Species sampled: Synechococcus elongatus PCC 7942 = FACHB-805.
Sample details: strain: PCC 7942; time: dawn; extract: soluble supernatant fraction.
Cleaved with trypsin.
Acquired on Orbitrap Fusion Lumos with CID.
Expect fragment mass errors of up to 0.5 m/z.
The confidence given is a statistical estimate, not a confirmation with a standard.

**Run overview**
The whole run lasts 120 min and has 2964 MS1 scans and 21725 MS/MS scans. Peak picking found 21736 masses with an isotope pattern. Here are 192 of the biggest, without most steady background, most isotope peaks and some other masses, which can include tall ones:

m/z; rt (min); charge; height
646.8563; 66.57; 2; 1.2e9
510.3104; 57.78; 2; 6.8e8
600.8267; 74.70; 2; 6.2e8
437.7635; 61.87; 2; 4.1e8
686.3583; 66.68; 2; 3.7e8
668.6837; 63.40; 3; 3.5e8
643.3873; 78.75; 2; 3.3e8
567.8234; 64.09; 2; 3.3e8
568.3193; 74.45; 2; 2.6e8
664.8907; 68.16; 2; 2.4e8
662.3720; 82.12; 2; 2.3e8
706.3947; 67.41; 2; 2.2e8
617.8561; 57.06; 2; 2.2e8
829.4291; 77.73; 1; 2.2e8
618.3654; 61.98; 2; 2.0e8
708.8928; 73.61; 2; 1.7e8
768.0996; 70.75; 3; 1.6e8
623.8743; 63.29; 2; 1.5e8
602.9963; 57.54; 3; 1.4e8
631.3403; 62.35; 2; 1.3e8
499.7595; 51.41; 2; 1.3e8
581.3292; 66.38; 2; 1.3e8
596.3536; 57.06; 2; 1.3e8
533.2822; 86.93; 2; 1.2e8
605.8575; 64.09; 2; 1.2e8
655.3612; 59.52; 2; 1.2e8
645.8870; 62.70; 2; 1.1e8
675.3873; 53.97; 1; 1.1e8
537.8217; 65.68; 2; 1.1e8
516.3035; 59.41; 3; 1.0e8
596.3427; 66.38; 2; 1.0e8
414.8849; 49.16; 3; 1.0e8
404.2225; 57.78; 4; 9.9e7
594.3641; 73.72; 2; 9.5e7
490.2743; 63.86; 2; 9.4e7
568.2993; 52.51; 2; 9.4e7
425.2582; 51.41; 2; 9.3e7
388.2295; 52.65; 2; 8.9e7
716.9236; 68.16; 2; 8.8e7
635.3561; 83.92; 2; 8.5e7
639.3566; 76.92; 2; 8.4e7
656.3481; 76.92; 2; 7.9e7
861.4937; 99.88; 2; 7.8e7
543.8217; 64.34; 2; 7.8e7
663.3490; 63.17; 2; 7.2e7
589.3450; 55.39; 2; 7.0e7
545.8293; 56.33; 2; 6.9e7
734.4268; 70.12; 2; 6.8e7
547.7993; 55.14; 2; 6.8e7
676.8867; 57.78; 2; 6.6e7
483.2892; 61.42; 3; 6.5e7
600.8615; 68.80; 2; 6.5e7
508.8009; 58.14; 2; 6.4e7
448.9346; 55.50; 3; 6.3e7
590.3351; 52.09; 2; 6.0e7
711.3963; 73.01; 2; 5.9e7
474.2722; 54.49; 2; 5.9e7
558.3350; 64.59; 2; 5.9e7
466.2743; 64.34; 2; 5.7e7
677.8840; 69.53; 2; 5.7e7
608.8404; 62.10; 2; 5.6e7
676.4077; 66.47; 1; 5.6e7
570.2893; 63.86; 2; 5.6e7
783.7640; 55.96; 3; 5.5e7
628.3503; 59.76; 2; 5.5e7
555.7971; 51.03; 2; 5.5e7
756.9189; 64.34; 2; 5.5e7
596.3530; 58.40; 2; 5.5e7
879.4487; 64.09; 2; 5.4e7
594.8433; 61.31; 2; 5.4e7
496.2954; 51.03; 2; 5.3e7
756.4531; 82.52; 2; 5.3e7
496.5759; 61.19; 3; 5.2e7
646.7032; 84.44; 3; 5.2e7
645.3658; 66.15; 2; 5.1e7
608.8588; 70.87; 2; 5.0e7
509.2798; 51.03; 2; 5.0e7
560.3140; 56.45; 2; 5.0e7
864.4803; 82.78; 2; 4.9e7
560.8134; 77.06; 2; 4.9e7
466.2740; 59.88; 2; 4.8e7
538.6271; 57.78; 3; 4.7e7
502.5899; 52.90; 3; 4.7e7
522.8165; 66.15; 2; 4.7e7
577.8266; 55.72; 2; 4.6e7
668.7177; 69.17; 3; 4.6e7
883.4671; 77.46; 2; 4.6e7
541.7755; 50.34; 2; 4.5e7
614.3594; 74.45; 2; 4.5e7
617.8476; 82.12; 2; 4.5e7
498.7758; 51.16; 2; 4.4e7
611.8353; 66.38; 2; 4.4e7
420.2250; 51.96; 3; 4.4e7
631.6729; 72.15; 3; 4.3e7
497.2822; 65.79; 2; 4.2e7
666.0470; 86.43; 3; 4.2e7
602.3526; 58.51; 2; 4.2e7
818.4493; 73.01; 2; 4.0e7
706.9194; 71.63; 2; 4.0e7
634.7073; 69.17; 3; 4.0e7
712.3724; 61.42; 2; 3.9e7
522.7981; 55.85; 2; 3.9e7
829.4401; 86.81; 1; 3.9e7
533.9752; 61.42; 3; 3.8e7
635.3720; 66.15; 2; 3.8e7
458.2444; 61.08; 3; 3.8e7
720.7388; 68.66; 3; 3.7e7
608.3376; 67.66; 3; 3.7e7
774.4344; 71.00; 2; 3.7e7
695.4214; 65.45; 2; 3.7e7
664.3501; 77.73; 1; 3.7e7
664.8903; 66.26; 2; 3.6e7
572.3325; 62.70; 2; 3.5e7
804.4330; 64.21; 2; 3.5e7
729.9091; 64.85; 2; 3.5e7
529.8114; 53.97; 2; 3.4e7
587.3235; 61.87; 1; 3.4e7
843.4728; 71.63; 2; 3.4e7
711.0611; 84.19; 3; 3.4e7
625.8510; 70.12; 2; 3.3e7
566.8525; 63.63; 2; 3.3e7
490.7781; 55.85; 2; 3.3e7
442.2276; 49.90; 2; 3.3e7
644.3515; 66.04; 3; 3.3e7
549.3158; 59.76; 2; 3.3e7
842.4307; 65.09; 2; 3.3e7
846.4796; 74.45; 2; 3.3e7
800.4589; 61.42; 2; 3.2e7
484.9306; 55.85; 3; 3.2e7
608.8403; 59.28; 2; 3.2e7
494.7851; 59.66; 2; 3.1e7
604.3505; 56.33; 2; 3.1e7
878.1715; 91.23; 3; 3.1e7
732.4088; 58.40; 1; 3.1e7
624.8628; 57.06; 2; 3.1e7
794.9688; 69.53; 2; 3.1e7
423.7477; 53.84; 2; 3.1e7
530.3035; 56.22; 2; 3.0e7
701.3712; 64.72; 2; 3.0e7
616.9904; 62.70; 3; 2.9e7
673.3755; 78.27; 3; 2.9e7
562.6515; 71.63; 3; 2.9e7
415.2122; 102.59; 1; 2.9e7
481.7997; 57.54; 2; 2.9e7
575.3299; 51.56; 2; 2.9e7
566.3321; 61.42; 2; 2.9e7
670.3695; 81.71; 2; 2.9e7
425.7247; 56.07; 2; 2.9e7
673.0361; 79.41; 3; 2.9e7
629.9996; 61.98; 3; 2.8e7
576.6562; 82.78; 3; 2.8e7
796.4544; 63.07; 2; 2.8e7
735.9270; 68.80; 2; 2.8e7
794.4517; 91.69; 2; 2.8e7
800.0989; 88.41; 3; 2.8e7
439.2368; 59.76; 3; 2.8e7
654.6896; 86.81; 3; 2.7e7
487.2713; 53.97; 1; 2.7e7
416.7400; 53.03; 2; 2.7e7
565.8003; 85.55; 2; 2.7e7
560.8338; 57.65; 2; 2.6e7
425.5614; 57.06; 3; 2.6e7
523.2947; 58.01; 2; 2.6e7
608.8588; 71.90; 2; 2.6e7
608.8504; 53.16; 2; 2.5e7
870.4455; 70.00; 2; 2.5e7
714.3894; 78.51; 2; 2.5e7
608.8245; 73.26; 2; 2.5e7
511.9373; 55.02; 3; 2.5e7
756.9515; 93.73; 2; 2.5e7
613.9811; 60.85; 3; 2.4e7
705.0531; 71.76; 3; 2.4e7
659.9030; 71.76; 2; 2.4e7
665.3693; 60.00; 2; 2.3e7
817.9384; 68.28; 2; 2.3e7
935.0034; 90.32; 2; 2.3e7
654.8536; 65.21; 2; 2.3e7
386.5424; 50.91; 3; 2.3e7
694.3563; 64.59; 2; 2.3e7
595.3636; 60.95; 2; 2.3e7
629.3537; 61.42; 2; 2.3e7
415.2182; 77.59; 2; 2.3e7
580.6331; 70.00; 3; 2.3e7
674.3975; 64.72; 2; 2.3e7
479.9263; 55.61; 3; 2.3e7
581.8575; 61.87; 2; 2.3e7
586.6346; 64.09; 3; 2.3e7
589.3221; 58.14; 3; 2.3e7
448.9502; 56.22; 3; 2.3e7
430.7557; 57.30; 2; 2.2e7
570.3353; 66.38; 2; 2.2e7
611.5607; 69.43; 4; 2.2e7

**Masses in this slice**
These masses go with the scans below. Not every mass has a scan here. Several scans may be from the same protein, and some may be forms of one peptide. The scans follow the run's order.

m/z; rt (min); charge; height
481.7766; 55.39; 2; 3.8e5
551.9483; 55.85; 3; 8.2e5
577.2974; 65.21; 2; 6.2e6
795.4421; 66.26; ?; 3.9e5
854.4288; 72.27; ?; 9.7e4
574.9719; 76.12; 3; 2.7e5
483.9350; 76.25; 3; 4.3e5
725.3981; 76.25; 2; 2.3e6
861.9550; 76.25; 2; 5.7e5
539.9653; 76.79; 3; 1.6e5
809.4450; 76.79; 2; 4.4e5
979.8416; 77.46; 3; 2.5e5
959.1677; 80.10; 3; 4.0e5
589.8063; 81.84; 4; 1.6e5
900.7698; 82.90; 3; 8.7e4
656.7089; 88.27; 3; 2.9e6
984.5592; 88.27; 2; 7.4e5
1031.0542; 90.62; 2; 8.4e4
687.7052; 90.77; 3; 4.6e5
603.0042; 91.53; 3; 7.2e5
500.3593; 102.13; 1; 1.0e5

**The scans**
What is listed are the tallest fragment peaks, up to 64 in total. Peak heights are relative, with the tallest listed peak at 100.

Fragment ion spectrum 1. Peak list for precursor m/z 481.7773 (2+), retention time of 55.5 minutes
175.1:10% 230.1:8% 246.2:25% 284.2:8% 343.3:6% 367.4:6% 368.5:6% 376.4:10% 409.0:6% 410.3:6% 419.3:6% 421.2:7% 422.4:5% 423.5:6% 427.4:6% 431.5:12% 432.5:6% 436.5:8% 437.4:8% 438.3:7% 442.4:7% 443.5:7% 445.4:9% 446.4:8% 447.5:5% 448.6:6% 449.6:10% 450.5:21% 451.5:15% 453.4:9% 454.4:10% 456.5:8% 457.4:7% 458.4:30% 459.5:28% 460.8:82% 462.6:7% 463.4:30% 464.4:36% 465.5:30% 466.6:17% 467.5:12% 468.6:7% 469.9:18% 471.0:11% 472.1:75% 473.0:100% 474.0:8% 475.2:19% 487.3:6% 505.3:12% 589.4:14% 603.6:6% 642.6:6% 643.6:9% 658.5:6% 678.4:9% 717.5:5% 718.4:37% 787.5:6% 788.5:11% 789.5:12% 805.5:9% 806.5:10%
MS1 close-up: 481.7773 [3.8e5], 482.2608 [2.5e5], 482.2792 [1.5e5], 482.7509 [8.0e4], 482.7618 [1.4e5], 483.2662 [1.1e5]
Best hit: unknown

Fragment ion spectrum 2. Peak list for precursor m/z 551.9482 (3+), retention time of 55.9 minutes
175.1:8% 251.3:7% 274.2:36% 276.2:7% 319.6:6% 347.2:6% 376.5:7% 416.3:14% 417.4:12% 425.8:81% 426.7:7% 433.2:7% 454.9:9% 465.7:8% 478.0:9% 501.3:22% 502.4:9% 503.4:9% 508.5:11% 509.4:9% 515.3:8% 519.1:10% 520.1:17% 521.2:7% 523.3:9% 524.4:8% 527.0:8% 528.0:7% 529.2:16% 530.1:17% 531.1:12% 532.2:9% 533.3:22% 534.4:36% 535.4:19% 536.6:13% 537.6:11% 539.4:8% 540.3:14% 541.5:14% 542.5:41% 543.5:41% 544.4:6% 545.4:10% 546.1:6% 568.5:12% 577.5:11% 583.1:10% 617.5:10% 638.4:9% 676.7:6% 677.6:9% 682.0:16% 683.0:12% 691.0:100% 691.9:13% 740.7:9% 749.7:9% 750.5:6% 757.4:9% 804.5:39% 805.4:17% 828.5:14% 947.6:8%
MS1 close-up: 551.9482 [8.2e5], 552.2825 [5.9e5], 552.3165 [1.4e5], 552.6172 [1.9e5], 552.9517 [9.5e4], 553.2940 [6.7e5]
Best hit: [TMT6plex]-RDHPDWQSEVR
Confidence: 0.99
Ions assigned:
| m/z | ion |
|---|---|
| 175.1 | y1 |
| 251.3 | b2(2+) |
| 274.2 | y2 |
| 425.8 | b5(2+) |
| 501.3 | b2 |
| 502.4 | b2 13C |
| 519.1 | b6(2+) |
| 577.5 | y9(2+) |
| 583.1 | b7(2+) |
| 617.5 | b8-18(2+) |
| 638.4 | b3 |
| 682.0 | b9-18(2+) |
| 691.0 | b9(2+) |
| 740.7 | b10(2+) |
| 804.5 | y6 |
| 805.4 | y6 13C |

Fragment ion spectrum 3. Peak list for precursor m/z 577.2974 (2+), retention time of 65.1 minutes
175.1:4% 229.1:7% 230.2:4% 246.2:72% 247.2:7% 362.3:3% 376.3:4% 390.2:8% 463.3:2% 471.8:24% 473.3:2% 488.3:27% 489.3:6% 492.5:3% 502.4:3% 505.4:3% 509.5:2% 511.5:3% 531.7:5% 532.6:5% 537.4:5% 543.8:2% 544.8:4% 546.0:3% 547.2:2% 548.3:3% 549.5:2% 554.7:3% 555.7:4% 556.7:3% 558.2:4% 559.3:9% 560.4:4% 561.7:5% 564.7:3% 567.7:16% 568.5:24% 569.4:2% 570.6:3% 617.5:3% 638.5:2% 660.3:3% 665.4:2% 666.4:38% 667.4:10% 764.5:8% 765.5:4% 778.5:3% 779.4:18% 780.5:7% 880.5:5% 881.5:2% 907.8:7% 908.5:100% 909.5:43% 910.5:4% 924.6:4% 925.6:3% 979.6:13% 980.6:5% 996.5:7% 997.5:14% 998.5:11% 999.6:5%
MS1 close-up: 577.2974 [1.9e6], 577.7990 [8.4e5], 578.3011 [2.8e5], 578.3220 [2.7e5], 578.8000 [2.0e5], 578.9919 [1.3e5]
Best hit: [TMT6plex]-C[Carbamidomethyl]FEIEAR
Confidence: 0.99
Ions assigned:
| m/z | ion |
|---|---|
| 175.1 | y1 |
| 229.1 | y2-17 |
| 246.2 | y2 |
| 362.3 | a1 |
| 390.2 | b1 |
| 488.3 | y4 |
| 489.3 | y4 13C |
| 537.4 | b2 |
| 568.5 | precursor-18(2+) |
| 666.4 | b3 |
| 667.4 | b3 13C |
| 764.5 | y6 |
| 765.5 | y6 13C |
| 779.4 | b4 |
| 780.5 | b4 13C |
| 880.5 | a5 |
| 908.5 | b5 |
| 909.5 | b5 13C |
| 979.6 | b6 |
| 980.6 | b6 13C |

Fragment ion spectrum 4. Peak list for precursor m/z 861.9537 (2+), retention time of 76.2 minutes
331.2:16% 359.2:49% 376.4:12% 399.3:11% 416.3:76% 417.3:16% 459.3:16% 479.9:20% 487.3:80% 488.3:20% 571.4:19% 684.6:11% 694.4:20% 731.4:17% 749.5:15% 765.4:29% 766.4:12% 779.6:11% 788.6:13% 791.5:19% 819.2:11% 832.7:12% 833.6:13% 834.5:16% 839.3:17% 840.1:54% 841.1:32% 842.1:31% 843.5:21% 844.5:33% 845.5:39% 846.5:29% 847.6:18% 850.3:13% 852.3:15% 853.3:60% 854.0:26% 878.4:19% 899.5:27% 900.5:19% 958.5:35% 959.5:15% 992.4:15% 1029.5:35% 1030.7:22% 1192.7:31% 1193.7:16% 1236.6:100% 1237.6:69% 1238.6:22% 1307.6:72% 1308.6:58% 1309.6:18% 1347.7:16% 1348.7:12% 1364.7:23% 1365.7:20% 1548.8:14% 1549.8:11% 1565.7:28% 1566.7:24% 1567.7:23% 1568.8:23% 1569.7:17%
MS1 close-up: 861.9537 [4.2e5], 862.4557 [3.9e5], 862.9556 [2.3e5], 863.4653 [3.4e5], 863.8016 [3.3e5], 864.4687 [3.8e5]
Best hit: [TMT6plex]-EQPFNLAYDQLR
Confidence: 0.99
Ions assigned:
| m/z | ion |
|---|---|
| 331.2 | a1 |
| 359.2 | b1 |
| 399.3 | y3-17 |
| 416.3 | y3 |
| 417.3 | y3 13C |
| 459.3 | a2 |
| 487.3 | b2 |
| 488.3 | b2 13C |
| 694.4 | y5 |
| 731.4 | b4 |
| 765.4 | y6 |
| 766.4 | y6 13C |
| 845.5 | b5 |
| 853.3 | precursor-18(2+) |
| 878.4 | y7 |
| 958.5 | b6 |
| 959.5 | b6 13C |
| 992.4 | y8 |
| 1029.5 | b7 |
| 1030.7 | b7 13C |
| 1192.7 | b8 |
| 1193.7 | b8 13C |
| 1236.6 | y10 |
| 1237.6 | y10 13C |
| 1307.6 | b9 |
| 1308.6 | b9 13C |
| 1364.7 | y11 |
| 1365.7 | y11 13C |
| 1548.8 | b11 |
| 1549.8 | b11 13C |

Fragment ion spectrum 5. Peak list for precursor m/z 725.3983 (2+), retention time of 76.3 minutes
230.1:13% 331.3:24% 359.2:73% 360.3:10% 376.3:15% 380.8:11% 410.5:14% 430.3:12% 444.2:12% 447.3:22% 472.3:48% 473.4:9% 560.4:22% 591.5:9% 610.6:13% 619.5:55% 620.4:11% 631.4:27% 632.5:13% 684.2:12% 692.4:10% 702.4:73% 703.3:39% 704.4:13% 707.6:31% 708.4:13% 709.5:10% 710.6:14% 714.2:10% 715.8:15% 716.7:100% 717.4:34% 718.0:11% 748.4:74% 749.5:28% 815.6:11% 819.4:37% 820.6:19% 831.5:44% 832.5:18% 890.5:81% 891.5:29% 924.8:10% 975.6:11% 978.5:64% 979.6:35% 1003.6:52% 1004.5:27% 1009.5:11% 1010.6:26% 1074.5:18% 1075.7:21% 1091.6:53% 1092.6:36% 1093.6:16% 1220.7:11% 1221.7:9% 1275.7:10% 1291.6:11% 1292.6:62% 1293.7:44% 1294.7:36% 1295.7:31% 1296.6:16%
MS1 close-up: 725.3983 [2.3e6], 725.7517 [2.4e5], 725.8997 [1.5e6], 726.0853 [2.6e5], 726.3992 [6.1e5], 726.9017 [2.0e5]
Best hit: [TMT6plex]-ELFEAAIANSR
Confidence: 0.99
Ions assigned:
| m/z | ion |
|---|---|
| 331.3 | a1 |
| 359.2 | b1 |
| 360.3 | b1 13C |
| 376.3 | y3 |
| 430.3 | y4-17 |
| 444.2 | a2 |
| 447.3 | y4 |
| 472.3 | b2 |
| 473.4 | b2 13C |
| 560.4 | y5 |
| 591.5 | a3 |
| 619.5 | b3 |
| 620.4 | b3 13C |
| 631.4 | y6 |
| 632.5 | y6 13C |
| 702.4 | y7 |
| 703.3 | y7 13C |
| 716.7 | precursor-18(2+) |
| 717.4 | precursor-17(2+) |
| 748.4 | b4 |
| 749.5 | b4 13C |
| 819.4 | b5 |
| 820.6 | b5 13C |
| 831.5 | y8 |
| 832.5 | y8 13C |
| 890.5 | b6 |
| 891.5 | b6 13C |
| 975.6 | a7 |
| 978.5 | y9 |
| 979.6 | y9 13C |
| 1003.6 | b7 |
| 1004.5 | b7 13C |
| 1074.5 | b8 or y10-17 |
| 1091.6 | y10 |
| 1092.6 | y10 13C |
| 1275.7 | b10 |

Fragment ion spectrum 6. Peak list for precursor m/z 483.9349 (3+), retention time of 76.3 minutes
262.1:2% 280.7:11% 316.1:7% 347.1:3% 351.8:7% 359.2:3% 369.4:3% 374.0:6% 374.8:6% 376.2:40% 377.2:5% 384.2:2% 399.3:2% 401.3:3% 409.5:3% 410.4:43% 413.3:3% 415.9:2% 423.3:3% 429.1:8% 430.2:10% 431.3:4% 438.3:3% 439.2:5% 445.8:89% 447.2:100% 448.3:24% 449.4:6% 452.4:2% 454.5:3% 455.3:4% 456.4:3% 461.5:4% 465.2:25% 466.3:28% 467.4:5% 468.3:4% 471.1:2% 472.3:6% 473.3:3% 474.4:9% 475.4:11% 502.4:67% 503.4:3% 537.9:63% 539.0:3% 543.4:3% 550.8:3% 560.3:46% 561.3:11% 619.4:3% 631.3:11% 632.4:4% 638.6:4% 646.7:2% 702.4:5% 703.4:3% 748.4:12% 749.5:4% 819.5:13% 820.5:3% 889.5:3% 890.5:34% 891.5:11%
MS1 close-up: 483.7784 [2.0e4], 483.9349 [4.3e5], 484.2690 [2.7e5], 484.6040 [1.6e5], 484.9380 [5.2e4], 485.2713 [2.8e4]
Same neutral mass as scan 5, in a different charge state and at about the same time. Recurring here: scan 5's b4, b5, b6, y3, y4, y5, y6 and y7.
Best hit: [TMT6plex]-ELFEAAIANSR
Confidence: 0.99
Ions assigned:
| m/z | ion |
|---|---|
| 280.7 | y5(2+) |
| 351.8 | y7(2+) |
| 359.2 | b1 |
| 376.2 | y3 |
| 377.2 | y3 13C |
| 410.4 | b5(2+) |
| 430.2 | y4-17 |
| 431.3 | y4-17 13C |
| 445.8 | b6(2+) |
| 447.2 | y4 |
| 448.3 | y4 13C |
| 472.3 | b2 |
| 502.4 | b7(2+) |
| 537.9 | b8(2+) |
| 560.3 | y5 |
| 561.3 | y5 13C |
| 619.4 | b3 |
| 631.3 | y6 |
| 632.4 | y6 13C |
| 702.4 | y7 |
| 703.4 | y7 13C |
| 748.4 | b4 |
| 749.5 | b4 13C |
| 819.5 | b5 |
| 820.5 | b5 13C |
| 890.5 | b6 |
| 891.5 | b6 13C |

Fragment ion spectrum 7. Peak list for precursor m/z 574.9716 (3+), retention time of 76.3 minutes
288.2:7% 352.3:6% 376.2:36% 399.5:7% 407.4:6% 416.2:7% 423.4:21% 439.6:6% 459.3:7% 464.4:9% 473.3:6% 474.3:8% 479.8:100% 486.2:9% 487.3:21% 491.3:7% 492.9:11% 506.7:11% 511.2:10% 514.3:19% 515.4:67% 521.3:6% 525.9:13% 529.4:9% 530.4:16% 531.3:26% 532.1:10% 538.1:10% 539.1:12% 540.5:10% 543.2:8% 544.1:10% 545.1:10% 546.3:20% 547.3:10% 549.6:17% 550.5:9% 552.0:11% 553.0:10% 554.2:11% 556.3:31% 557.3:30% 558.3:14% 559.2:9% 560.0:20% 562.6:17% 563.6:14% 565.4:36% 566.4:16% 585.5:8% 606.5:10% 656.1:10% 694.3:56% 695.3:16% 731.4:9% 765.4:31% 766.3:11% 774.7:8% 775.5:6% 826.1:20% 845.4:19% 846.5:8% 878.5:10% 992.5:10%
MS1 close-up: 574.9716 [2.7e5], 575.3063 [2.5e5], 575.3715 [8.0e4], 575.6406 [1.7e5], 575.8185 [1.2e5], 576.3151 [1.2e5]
The same neutral mass as scan 4, in a different charge state and at about the same time. Recurring here: that scan's b2, b4, b5, y3, y5, y6, y7 and y8.
Best hit: [TMT6plex]-EQPFNLAYDQLR
Confidence: 0.99
Ions assigned:
| m/z | ion |
|---|---|
| 288.2 | y2 |
| 416.2 | y3 |
| 439.6 | y7(2+) |
| 459.3 | a2 |
| 479.8 | b6(2+) |
| 487.3 | b2 |
| 515.4 | b7(2+) |
| 531.3 | y4 |
| 532.1 | y4 13C |
| 556.3 | a3 |
| 694.3 | y5 |
| 695.3 | y5 13C |
| 731.4 | b4 |
| 765.4 | y6 |
| 766.3 | y6 13C |
| 845.4 | b5 |
| 846.5 | b5 13C |
| 878.5 | y7 |
| 992.5 | y8 |

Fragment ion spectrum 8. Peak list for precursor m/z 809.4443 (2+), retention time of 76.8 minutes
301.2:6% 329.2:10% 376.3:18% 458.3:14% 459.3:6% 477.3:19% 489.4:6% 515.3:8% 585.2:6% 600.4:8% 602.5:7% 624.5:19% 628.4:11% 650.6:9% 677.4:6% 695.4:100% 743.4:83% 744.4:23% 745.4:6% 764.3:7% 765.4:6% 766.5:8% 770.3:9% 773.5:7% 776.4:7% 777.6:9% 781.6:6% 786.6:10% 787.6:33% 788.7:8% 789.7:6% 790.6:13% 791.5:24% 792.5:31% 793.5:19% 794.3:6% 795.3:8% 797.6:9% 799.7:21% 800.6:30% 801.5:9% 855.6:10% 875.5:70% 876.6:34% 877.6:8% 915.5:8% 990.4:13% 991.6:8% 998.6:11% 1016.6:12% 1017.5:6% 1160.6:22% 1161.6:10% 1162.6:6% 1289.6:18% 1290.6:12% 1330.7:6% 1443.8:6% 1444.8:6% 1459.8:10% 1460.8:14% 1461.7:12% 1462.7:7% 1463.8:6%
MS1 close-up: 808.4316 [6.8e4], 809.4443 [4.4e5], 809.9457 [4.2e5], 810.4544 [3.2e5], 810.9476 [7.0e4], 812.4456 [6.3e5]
Best hit: [TMT6plex]-VEGLDATTWQIR
Confidence: 0.99
Ions assigned:
| m/z | ion |
|---|---|
| 301.2 | a1 |
| 329.2 | b1 |
| 458.3 | b2 |
| 515.3 | b3 |
| 600.4 | a4 |
| 602.5 | y4 |
| 628.4 | b4 |
| 743.4 | b5 |
| 744.4 | b5 13C |
| 800.6 | precursor-18(2+) |
| 875.5 | y7 |
| 876.6 | y7 13C |
| 915.5 | b7 |
| 990.4 | y8 |
| 991.6 | y8 13C |
| 998.6 | b8-18 |
| 1016.6 | b8 |
| 1017.5 | b8 13C |
| 1160.6 | y10 |
| 1161.6 | y10 13C |
| 1289.6 | y11 |
| 1290.6 | y11 13C |
| 1330.7 | b10 |
| 1443.8 | b11 |
| 1444.8 | b11 13C |

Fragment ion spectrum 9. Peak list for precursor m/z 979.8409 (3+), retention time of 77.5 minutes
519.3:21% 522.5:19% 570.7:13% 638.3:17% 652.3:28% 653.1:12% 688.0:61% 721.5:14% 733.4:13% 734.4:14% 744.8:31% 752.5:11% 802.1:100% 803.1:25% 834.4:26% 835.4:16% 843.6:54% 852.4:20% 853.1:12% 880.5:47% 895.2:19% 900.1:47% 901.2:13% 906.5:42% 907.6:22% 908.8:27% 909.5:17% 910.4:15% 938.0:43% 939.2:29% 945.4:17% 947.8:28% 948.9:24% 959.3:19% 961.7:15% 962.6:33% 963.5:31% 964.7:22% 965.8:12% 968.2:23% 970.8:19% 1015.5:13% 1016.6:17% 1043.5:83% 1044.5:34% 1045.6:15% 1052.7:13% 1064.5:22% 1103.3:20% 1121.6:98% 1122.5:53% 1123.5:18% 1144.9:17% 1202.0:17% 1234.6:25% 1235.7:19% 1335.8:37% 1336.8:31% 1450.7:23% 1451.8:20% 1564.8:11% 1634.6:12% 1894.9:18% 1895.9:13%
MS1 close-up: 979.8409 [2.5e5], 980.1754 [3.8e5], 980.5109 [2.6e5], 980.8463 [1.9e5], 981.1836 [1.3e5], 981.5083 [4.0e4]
Best hit: [TMT6plex]-QSLYGQHPYALDTLGTETTLGSLSR
Confidence: 0.99
Ions assigned:
| m/z | ion |
|---|---|
| 519.3 | y5 |
| 522.5 | b7(2+) |
| 570.7 | b8(2+) |
| 652.3 | b9(2+) |
| 688.0 | b10(2+) |
| 721.5 | b4 |
| 733.4 | y7 |
| 744.8 | b11(2+) |
| 802.1 | b12(2+) |
| 834.4 | y8 |
| 835.4 | y8 13C |
| 843.6 | b13-18(2+) |
| 852.4 | b13(2+) |
| 906.5 | b6 |
| 907.6 | b6 13C |
| 938.0 | b15(2+) |
| 945.4 | y9-18 |
| 947.8 | y18(2+) |
| 963.5 | y9 |
| 964.7 | y9 13C |
| 1015.5 | a7 |
| 1016.6 | y19(2+) |
| 1043.5 | b7 |
| 1044.5 | b7 13C |
| 1052.7 | b17(2+) |
| 1064.5 | y10 |
| 1103.3 | b18(2+) |
| 1121.6 | y11 |
| 1122.5 | y11 13C |
| 1234.6 | y12 |
| 1235.7 | y12 13C |
| 1335.8 | y13 |
| 1336.8 | y13 13C |
| 1450.7 | y14 |
| 1451.8 | y14 13C |
| 1894.9 | y18 |
| 1895.9 | y18 13C |

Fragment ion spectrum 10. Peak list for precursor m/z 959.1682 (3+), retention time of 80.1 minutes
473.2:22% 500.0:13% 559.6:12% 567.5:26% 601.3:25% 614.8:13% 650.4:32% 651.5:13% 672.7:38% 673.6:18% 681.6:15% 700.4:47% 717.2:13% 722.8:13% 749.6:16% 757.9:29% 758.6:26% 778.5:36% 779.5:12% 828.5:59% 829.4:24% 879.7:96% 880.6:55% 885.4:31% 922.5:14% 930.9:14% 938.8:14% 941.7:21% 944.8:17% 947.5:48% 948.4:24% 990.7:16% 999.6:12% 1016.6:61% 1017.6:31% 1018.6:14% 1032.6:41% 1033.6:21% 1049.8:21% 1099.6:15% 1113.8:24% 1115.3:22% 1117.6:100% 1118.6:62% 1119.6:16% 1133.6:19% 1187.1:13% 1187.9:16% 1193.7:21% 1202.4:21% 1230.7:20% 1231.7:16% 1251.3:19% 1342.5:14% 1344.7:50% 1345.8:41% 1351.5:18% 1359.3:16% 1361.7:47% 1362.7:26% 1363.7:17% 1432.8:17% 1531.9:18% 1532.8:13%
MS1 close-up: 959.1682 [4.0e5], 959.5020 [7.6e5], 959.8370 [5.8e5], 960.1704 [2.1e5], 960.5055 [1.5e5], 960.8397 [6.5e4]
Best hit: [TMT6plex]-QDQVQGFTLDAVNITHTQFQTVR
Confidence: 0.99
Ions assigned:
| m/z | ion |
|---|---|
| 473.2 | b2 |
| 601.3 | b3 |
| 650.4 | y5 |
| 651.5 | y5 13C |
| 672.7 | y11(2+) |
| 700.4 | b4 |
| 717.2 | b11(2+) |
| 778.5 | y6 |
| 779.5 | y6 13C |
| 828.5 | b5 |
| 829.4 | b5 13C |
| 879.7 | b14(2+) or y7 |
| 885.4 | b6 |
| 922.5 | y16(2+) |
| 1016.6 | y8 |
| 1017.6 | y8 13C |
| 1032.6 | b7 |
| 1033.6 | b7 13C |
| 1049.8 | b17(2+) |
| 1099.6 | y9-18 |
| 1113.8 | b18(2+) |
| 1117.6 | y9 |
| 1118.6 | y9 13C |
| 1133.6 | b8 |
| 1187.1 | b19(2+) |
| 1202.4 | y21(2+) |
| 1230.7 | y10 |
| 1231.7 | y10 13C |
| 1251.3 | b20(2+) |
| 1344.7 | y11 |
| 1345.8 | y11 13C |
| 1351.5 | b22(2+) |
| 1361.7 | b10 |
| 1362.7 | b10 13C |
| 1432.8 | b11 |
| 1531.9 | b12 |
| 1532.8 | b12 13C |

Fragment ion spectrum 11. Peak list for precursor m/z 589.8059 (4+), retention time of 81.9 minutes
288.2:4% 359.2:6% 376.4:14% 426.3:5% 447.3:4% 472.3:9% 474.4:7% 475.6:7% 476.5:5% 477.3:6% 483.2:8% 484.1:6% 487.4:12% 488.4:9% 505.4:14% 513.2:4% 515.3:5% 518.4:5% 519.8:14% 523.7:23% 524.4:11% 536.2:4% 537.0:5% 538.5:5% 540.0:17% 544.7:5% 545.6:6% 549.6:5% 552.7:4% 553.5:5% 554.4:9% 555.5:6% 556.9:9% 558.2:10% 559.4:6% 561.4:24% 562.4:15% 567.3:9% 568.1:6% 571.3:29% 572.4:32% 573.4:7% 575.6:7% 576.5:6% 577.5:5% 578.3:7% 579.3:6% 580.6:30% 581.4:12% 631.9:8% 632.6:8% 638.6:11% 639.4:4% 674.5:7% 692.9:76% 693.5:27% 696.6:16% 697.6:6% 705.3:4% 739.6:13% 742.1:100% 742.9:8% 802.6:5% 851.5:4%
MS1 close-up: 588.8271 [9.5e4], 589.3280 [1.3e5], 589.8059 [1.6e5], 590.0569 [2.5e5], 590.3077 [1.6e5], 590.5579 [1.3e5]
Best hit: no peptide assigned

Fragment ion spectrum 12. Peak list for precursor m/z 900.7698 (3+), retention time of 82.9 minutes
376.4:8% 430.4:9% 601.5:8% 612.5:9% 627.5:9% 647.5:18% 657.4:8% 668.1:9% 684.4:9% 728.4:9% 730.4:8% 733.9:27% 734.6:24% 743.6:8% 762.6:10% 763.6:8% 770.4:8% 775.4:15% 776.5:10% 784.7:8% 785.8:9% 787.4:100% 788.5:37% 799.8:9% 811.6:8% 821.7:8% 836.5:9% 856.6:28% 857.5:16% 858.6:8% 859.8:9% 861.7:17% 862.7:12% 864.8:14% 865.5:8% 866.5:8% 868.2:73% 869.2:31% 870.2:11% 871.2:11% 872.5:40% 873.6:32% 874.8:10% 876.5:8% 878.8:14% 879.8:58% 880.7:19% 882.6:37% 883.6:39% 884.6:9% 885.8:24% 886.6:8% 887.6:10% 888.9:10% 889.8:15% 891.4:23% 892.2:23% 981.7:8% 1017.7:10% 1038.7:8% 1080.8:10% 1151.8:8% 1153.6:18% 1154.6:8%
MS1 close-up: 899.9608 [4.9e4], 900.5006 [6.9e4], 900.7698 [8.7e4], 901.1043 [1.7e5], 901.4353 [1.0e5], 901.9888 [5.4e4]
Best hit: [TMT6plex]-YQLQVC[Carbamidomethyl]ESGEM[Oxidation]LLEYAQTHR
Confidence: 0.90
Ions assigned:
| m/z | ion |
|---|---|
| 612.5 | y5 |
| 762.6 | b4 |
| 775.4 | y6 |
| 785.8 | b11(2+) |
| 861.7 | b5 |
| 1017.7 | y8 |
| 1080.8 | b16(2+) |

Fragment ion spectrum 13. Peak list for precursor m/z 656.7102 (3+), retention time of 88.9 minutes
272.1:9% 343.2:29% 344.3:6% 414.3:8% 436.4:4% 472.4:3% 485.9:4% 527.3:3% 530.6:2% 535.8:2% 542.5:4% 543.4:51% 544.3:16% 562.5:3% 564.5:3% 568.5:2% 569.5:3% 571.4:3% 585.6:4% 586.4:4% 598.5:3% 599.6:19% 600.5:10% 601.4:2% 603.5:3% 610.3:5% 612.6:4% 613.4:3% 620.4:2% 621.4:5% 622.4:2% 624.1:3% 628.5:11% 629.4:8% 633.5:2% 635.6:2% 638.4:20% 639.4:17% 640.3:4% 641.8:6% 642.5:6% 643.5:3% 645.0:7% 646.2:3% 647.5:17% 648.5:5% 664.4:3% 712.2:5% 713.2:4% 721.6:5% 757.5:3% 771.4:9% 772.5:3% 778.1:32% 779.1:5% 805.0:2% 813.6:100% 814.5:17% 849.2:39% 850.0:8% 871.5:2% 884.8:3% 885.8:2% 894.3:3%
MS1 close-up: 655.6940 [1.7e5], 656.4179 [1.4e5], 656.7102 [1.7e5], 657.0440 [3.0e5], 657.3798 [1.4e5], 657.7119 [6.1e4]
Best hit: [TMT6plex]-IAPVFGGVNLEDIAAPR
Confidence: 0.99
Ions assigned:
| m/z | ion |
|---|---|
| 272.1 | y2 |
| 343.2 | y3 or b1 |
| 414.3 | y4 or b2 |
| 527.3 | y5 |
| 599.6 | b10(2+) |
| 610.3 | b4 |
| 757.5 | b5 |
| 771.4 | y7 |
| 772.5 | y7 13C |
| 778.1 | b13(2+) or y15(2+) |
| 813.6 | b14(2+) or y16(2+) |
| 849.2 | b15(2+) |
| 871.5 | b7 |

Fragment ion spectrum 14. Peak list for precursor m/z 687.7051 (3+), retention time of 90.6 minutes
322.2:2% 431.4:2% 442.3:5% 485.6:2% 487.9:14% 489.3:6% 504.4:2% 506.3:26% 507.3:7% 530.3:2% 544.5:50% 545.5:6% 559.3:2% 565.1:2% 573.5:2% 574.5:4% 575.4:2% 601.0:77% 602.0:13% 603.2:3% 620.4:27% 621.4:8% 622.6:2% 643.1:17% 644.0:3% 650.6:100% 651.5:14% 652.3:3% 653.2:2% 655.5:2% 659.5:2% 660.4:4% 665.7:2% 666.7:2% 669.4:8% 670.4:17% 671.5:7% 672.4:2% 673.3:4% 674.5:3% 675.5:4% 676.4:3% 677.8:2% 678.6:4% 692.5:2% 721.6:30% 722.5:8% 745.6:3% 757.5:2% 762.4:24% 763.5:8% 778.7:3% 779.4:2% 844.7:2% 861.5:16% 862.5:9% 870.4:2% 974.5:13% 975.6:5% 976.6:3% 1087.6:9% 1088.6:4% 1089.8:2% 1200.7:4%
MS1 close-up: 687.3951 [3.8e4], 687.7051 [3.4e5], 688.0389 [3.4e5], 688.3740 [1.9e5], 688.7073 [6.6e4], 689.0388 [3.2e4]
Best hit: [TMT6plex]-DQIDC[Carbamidomethyl]LILVAANPSFR
Confidence: 0.99
Ions assigned:
| m/z | ion |
|---|---|
| 322.2 | y2 |
| 487.9 | y9(2+) |
| 489.3 | y4-17 |
| 506.3 | y4 |
| 507.3 | y4 13C |
| 544.5 | y10(2+) |
| 601.0 | y11(2+) or b8(2+) |
| 620.4 | y5 |
| 621.4 | y5 13C |
| 650.6 | b9(2+) |
| 721.6 | b11(2+) |
| 762.4 | y7 |
| 763.5 | y7 13C |
| 778.7 | b12(2+) |
| 861.5 | y8 or b5 |
| 974.5 | b6 or y9 |
| 1087.6 | b7 |
| 1088.6 | b7 13C |

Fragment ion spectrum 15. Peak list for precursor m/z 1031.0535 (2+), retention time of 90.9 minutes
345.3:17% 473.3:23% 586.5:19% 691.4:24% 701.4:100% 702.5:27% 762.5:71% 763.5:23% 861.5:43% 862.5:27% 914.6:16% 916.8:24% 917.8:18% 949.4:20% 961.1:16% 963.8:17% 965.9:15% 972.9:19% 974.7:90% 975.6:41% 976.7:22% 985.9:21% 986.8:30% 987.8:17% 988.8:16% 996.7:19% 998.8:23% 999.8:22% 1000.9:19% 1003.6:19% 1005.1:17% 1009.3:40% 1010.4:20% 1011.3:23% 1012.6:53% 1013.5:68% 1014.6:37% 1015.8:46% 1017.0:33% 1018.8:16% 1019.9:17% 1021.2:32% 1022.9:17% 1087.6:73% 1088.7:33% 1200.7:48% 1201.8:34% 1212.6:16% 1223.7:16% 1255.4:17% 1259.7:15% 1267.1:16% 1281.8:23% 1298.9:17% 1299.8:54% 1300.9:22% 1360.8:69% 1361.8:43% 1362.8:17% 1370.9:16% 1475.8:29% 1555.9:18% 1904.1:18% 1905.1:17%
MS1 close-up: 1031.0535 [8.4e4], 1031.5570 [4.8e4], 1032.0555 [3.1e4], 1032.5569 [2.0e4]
Best hit: [TMT6plex]-DQIDC[Carbamidomethyl]LILVAANPSFR
Confidence: 0.99
Ions assigned:
| m/z | ion |
|---|---|
| 345.3 | b1 |
| 473.3 | b2 |
| 586.5 | b3 |
| 691.4 | y6 |
| 701.4 | b4 |
| 702.5 | b4 13C |
| 762.5 | y7 |
| 763.5 | y7 13C |
| 861.5 | y8 |
| 862.5 | y8 13C |
| 974.7 | y9 |
| 975.6 | y9 13C |
| 1087.6 | y10 or b7 |
| 1200.7 | y11 or b8 |
| 1281.8 | b9-18 |
| 1299.8 | b9 |
| 1300.9 | b9 13C |
| 1360.8 | y12 |
| 1361.8 | y12 13C |
| 1370.9 | b10 |
| 1475.8 | y13 |
| 1555.9 | b12 |

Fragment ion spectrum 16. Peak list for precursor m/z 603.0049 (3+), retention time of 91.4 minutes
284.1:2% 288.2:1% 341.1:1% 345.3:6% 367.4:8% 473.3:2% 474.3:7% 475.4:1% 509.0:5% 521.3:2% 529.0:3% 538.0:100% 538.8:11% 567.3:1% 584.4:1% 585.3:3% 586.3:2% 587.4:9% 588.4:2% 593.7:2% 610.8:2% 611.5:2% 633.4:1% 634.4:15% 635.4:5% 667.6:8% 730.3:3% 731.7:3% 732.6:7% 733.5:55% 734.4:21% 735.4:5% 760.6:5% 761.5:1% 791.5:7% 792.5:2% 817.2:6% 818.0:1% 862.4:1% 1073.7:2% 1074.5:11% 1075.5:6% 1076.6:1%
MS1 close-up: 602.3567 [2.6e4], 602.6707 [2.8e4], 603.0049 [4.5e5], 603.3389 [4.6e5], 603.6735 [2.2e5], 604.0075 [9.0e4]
Best hit: unknown

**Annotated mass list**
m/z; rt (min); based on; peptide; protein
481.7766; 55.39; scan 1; unlabelled; -
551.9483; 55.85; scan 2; [TMT6plex]-RDHPDWQSEVR; anmK
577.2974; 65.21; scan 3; [TMT6plex]-C[Carbamidomethyl]FEIEAR; Malate dehydrogenase (Oxaloacetate decarboxylating) (Q31NP2)
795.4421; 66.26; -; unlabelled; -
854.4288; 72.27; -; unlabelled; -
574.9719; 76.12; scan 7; [TMT6plex]-EQPFNLAYDQLR; Processing protease (Q31NW3)
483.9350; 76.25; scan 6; [TMT6plex]-ELFEAAIANSR; ATP-binding region, ATPase-like (Q79N42)
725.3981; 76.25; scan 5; [TMT6plex]-ELFEAAIANSR; ATP-binding region, ATPase-like (Q79N42)
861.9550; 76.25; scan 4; [TMT6plex]-EQPFNLAYDQLR; Processing protease (Q31NW3)
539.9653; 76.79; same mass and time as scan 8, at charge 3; [TMT6plex]-VEGLDATTWQIR; N-acetylmuramoyl-L-alanine amidase (Q31KM9)
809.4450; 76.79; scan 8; [TMT6plex]-VEGLDATTWQIR; N-acetylmuramoyl-L-alanine amidase (Q31KM9)
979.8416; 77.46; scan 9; [TMT6plex]-QSLYGQHPYALDTLGTETTLGSLSR; Processing protease (Q31NW3)
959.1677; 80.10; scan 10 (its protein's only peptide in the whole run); [TMT6plex]-QDQVQGFTLDAVNITHTQFQTVR; DUF1400 domain-containing protein (Q31Q04) (rests on one peptide)
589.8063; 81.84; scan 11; unlabelled; -
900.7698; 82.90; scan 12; [TMT6plex]-YQLQVC[Carbamidomethyl]ESGEM[Oxidation]LLEYAQTHR; kaiA
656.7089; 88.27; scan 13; [TMT6plex]-IAPVFGGVNLEDIAAPR; Malate dehydrogenase (Oxaloacetate decarboxylating) (Q31NP2)
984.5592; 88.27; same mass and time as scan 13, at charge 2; [TMT6plex]-IAPVFGGVNLEDIAAPR; Malate dehydrogenase (Oxaloacetate decarboxylating) (Q31NP2)
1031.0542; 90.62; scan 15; [TMT6plex]-DQIDC[Carbamidomethyl]LILVAANPSFR; kaiA
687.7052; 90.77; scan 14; [TMT6plex]-DQIDC[Carbamidomethyl]LILVAANPSFR; kaiA
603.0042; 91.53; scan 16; unlabelled; -
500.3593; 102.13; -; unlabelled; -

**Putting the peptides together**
- Scans 3 and 13: 2 peptides of Malate dehydrogenase (Oxaloacetate decarboxylating) (Synpcc7942_1297, Q31NP2). These scans cover residues 203-226 of its 469 residues.
- Scans 4, 7 and 9: 2 peptides of Processing protease (Synpcc7942_1226, Q31NW3). These scans cover residues 139-175 of its 421 residues.
- Scans 12, 14 and 15: 2 peptides of Circadian clock oscillator protein KaiA (kaiA, Q79PF6). These scans cover residues 29-64 of its 284 residues.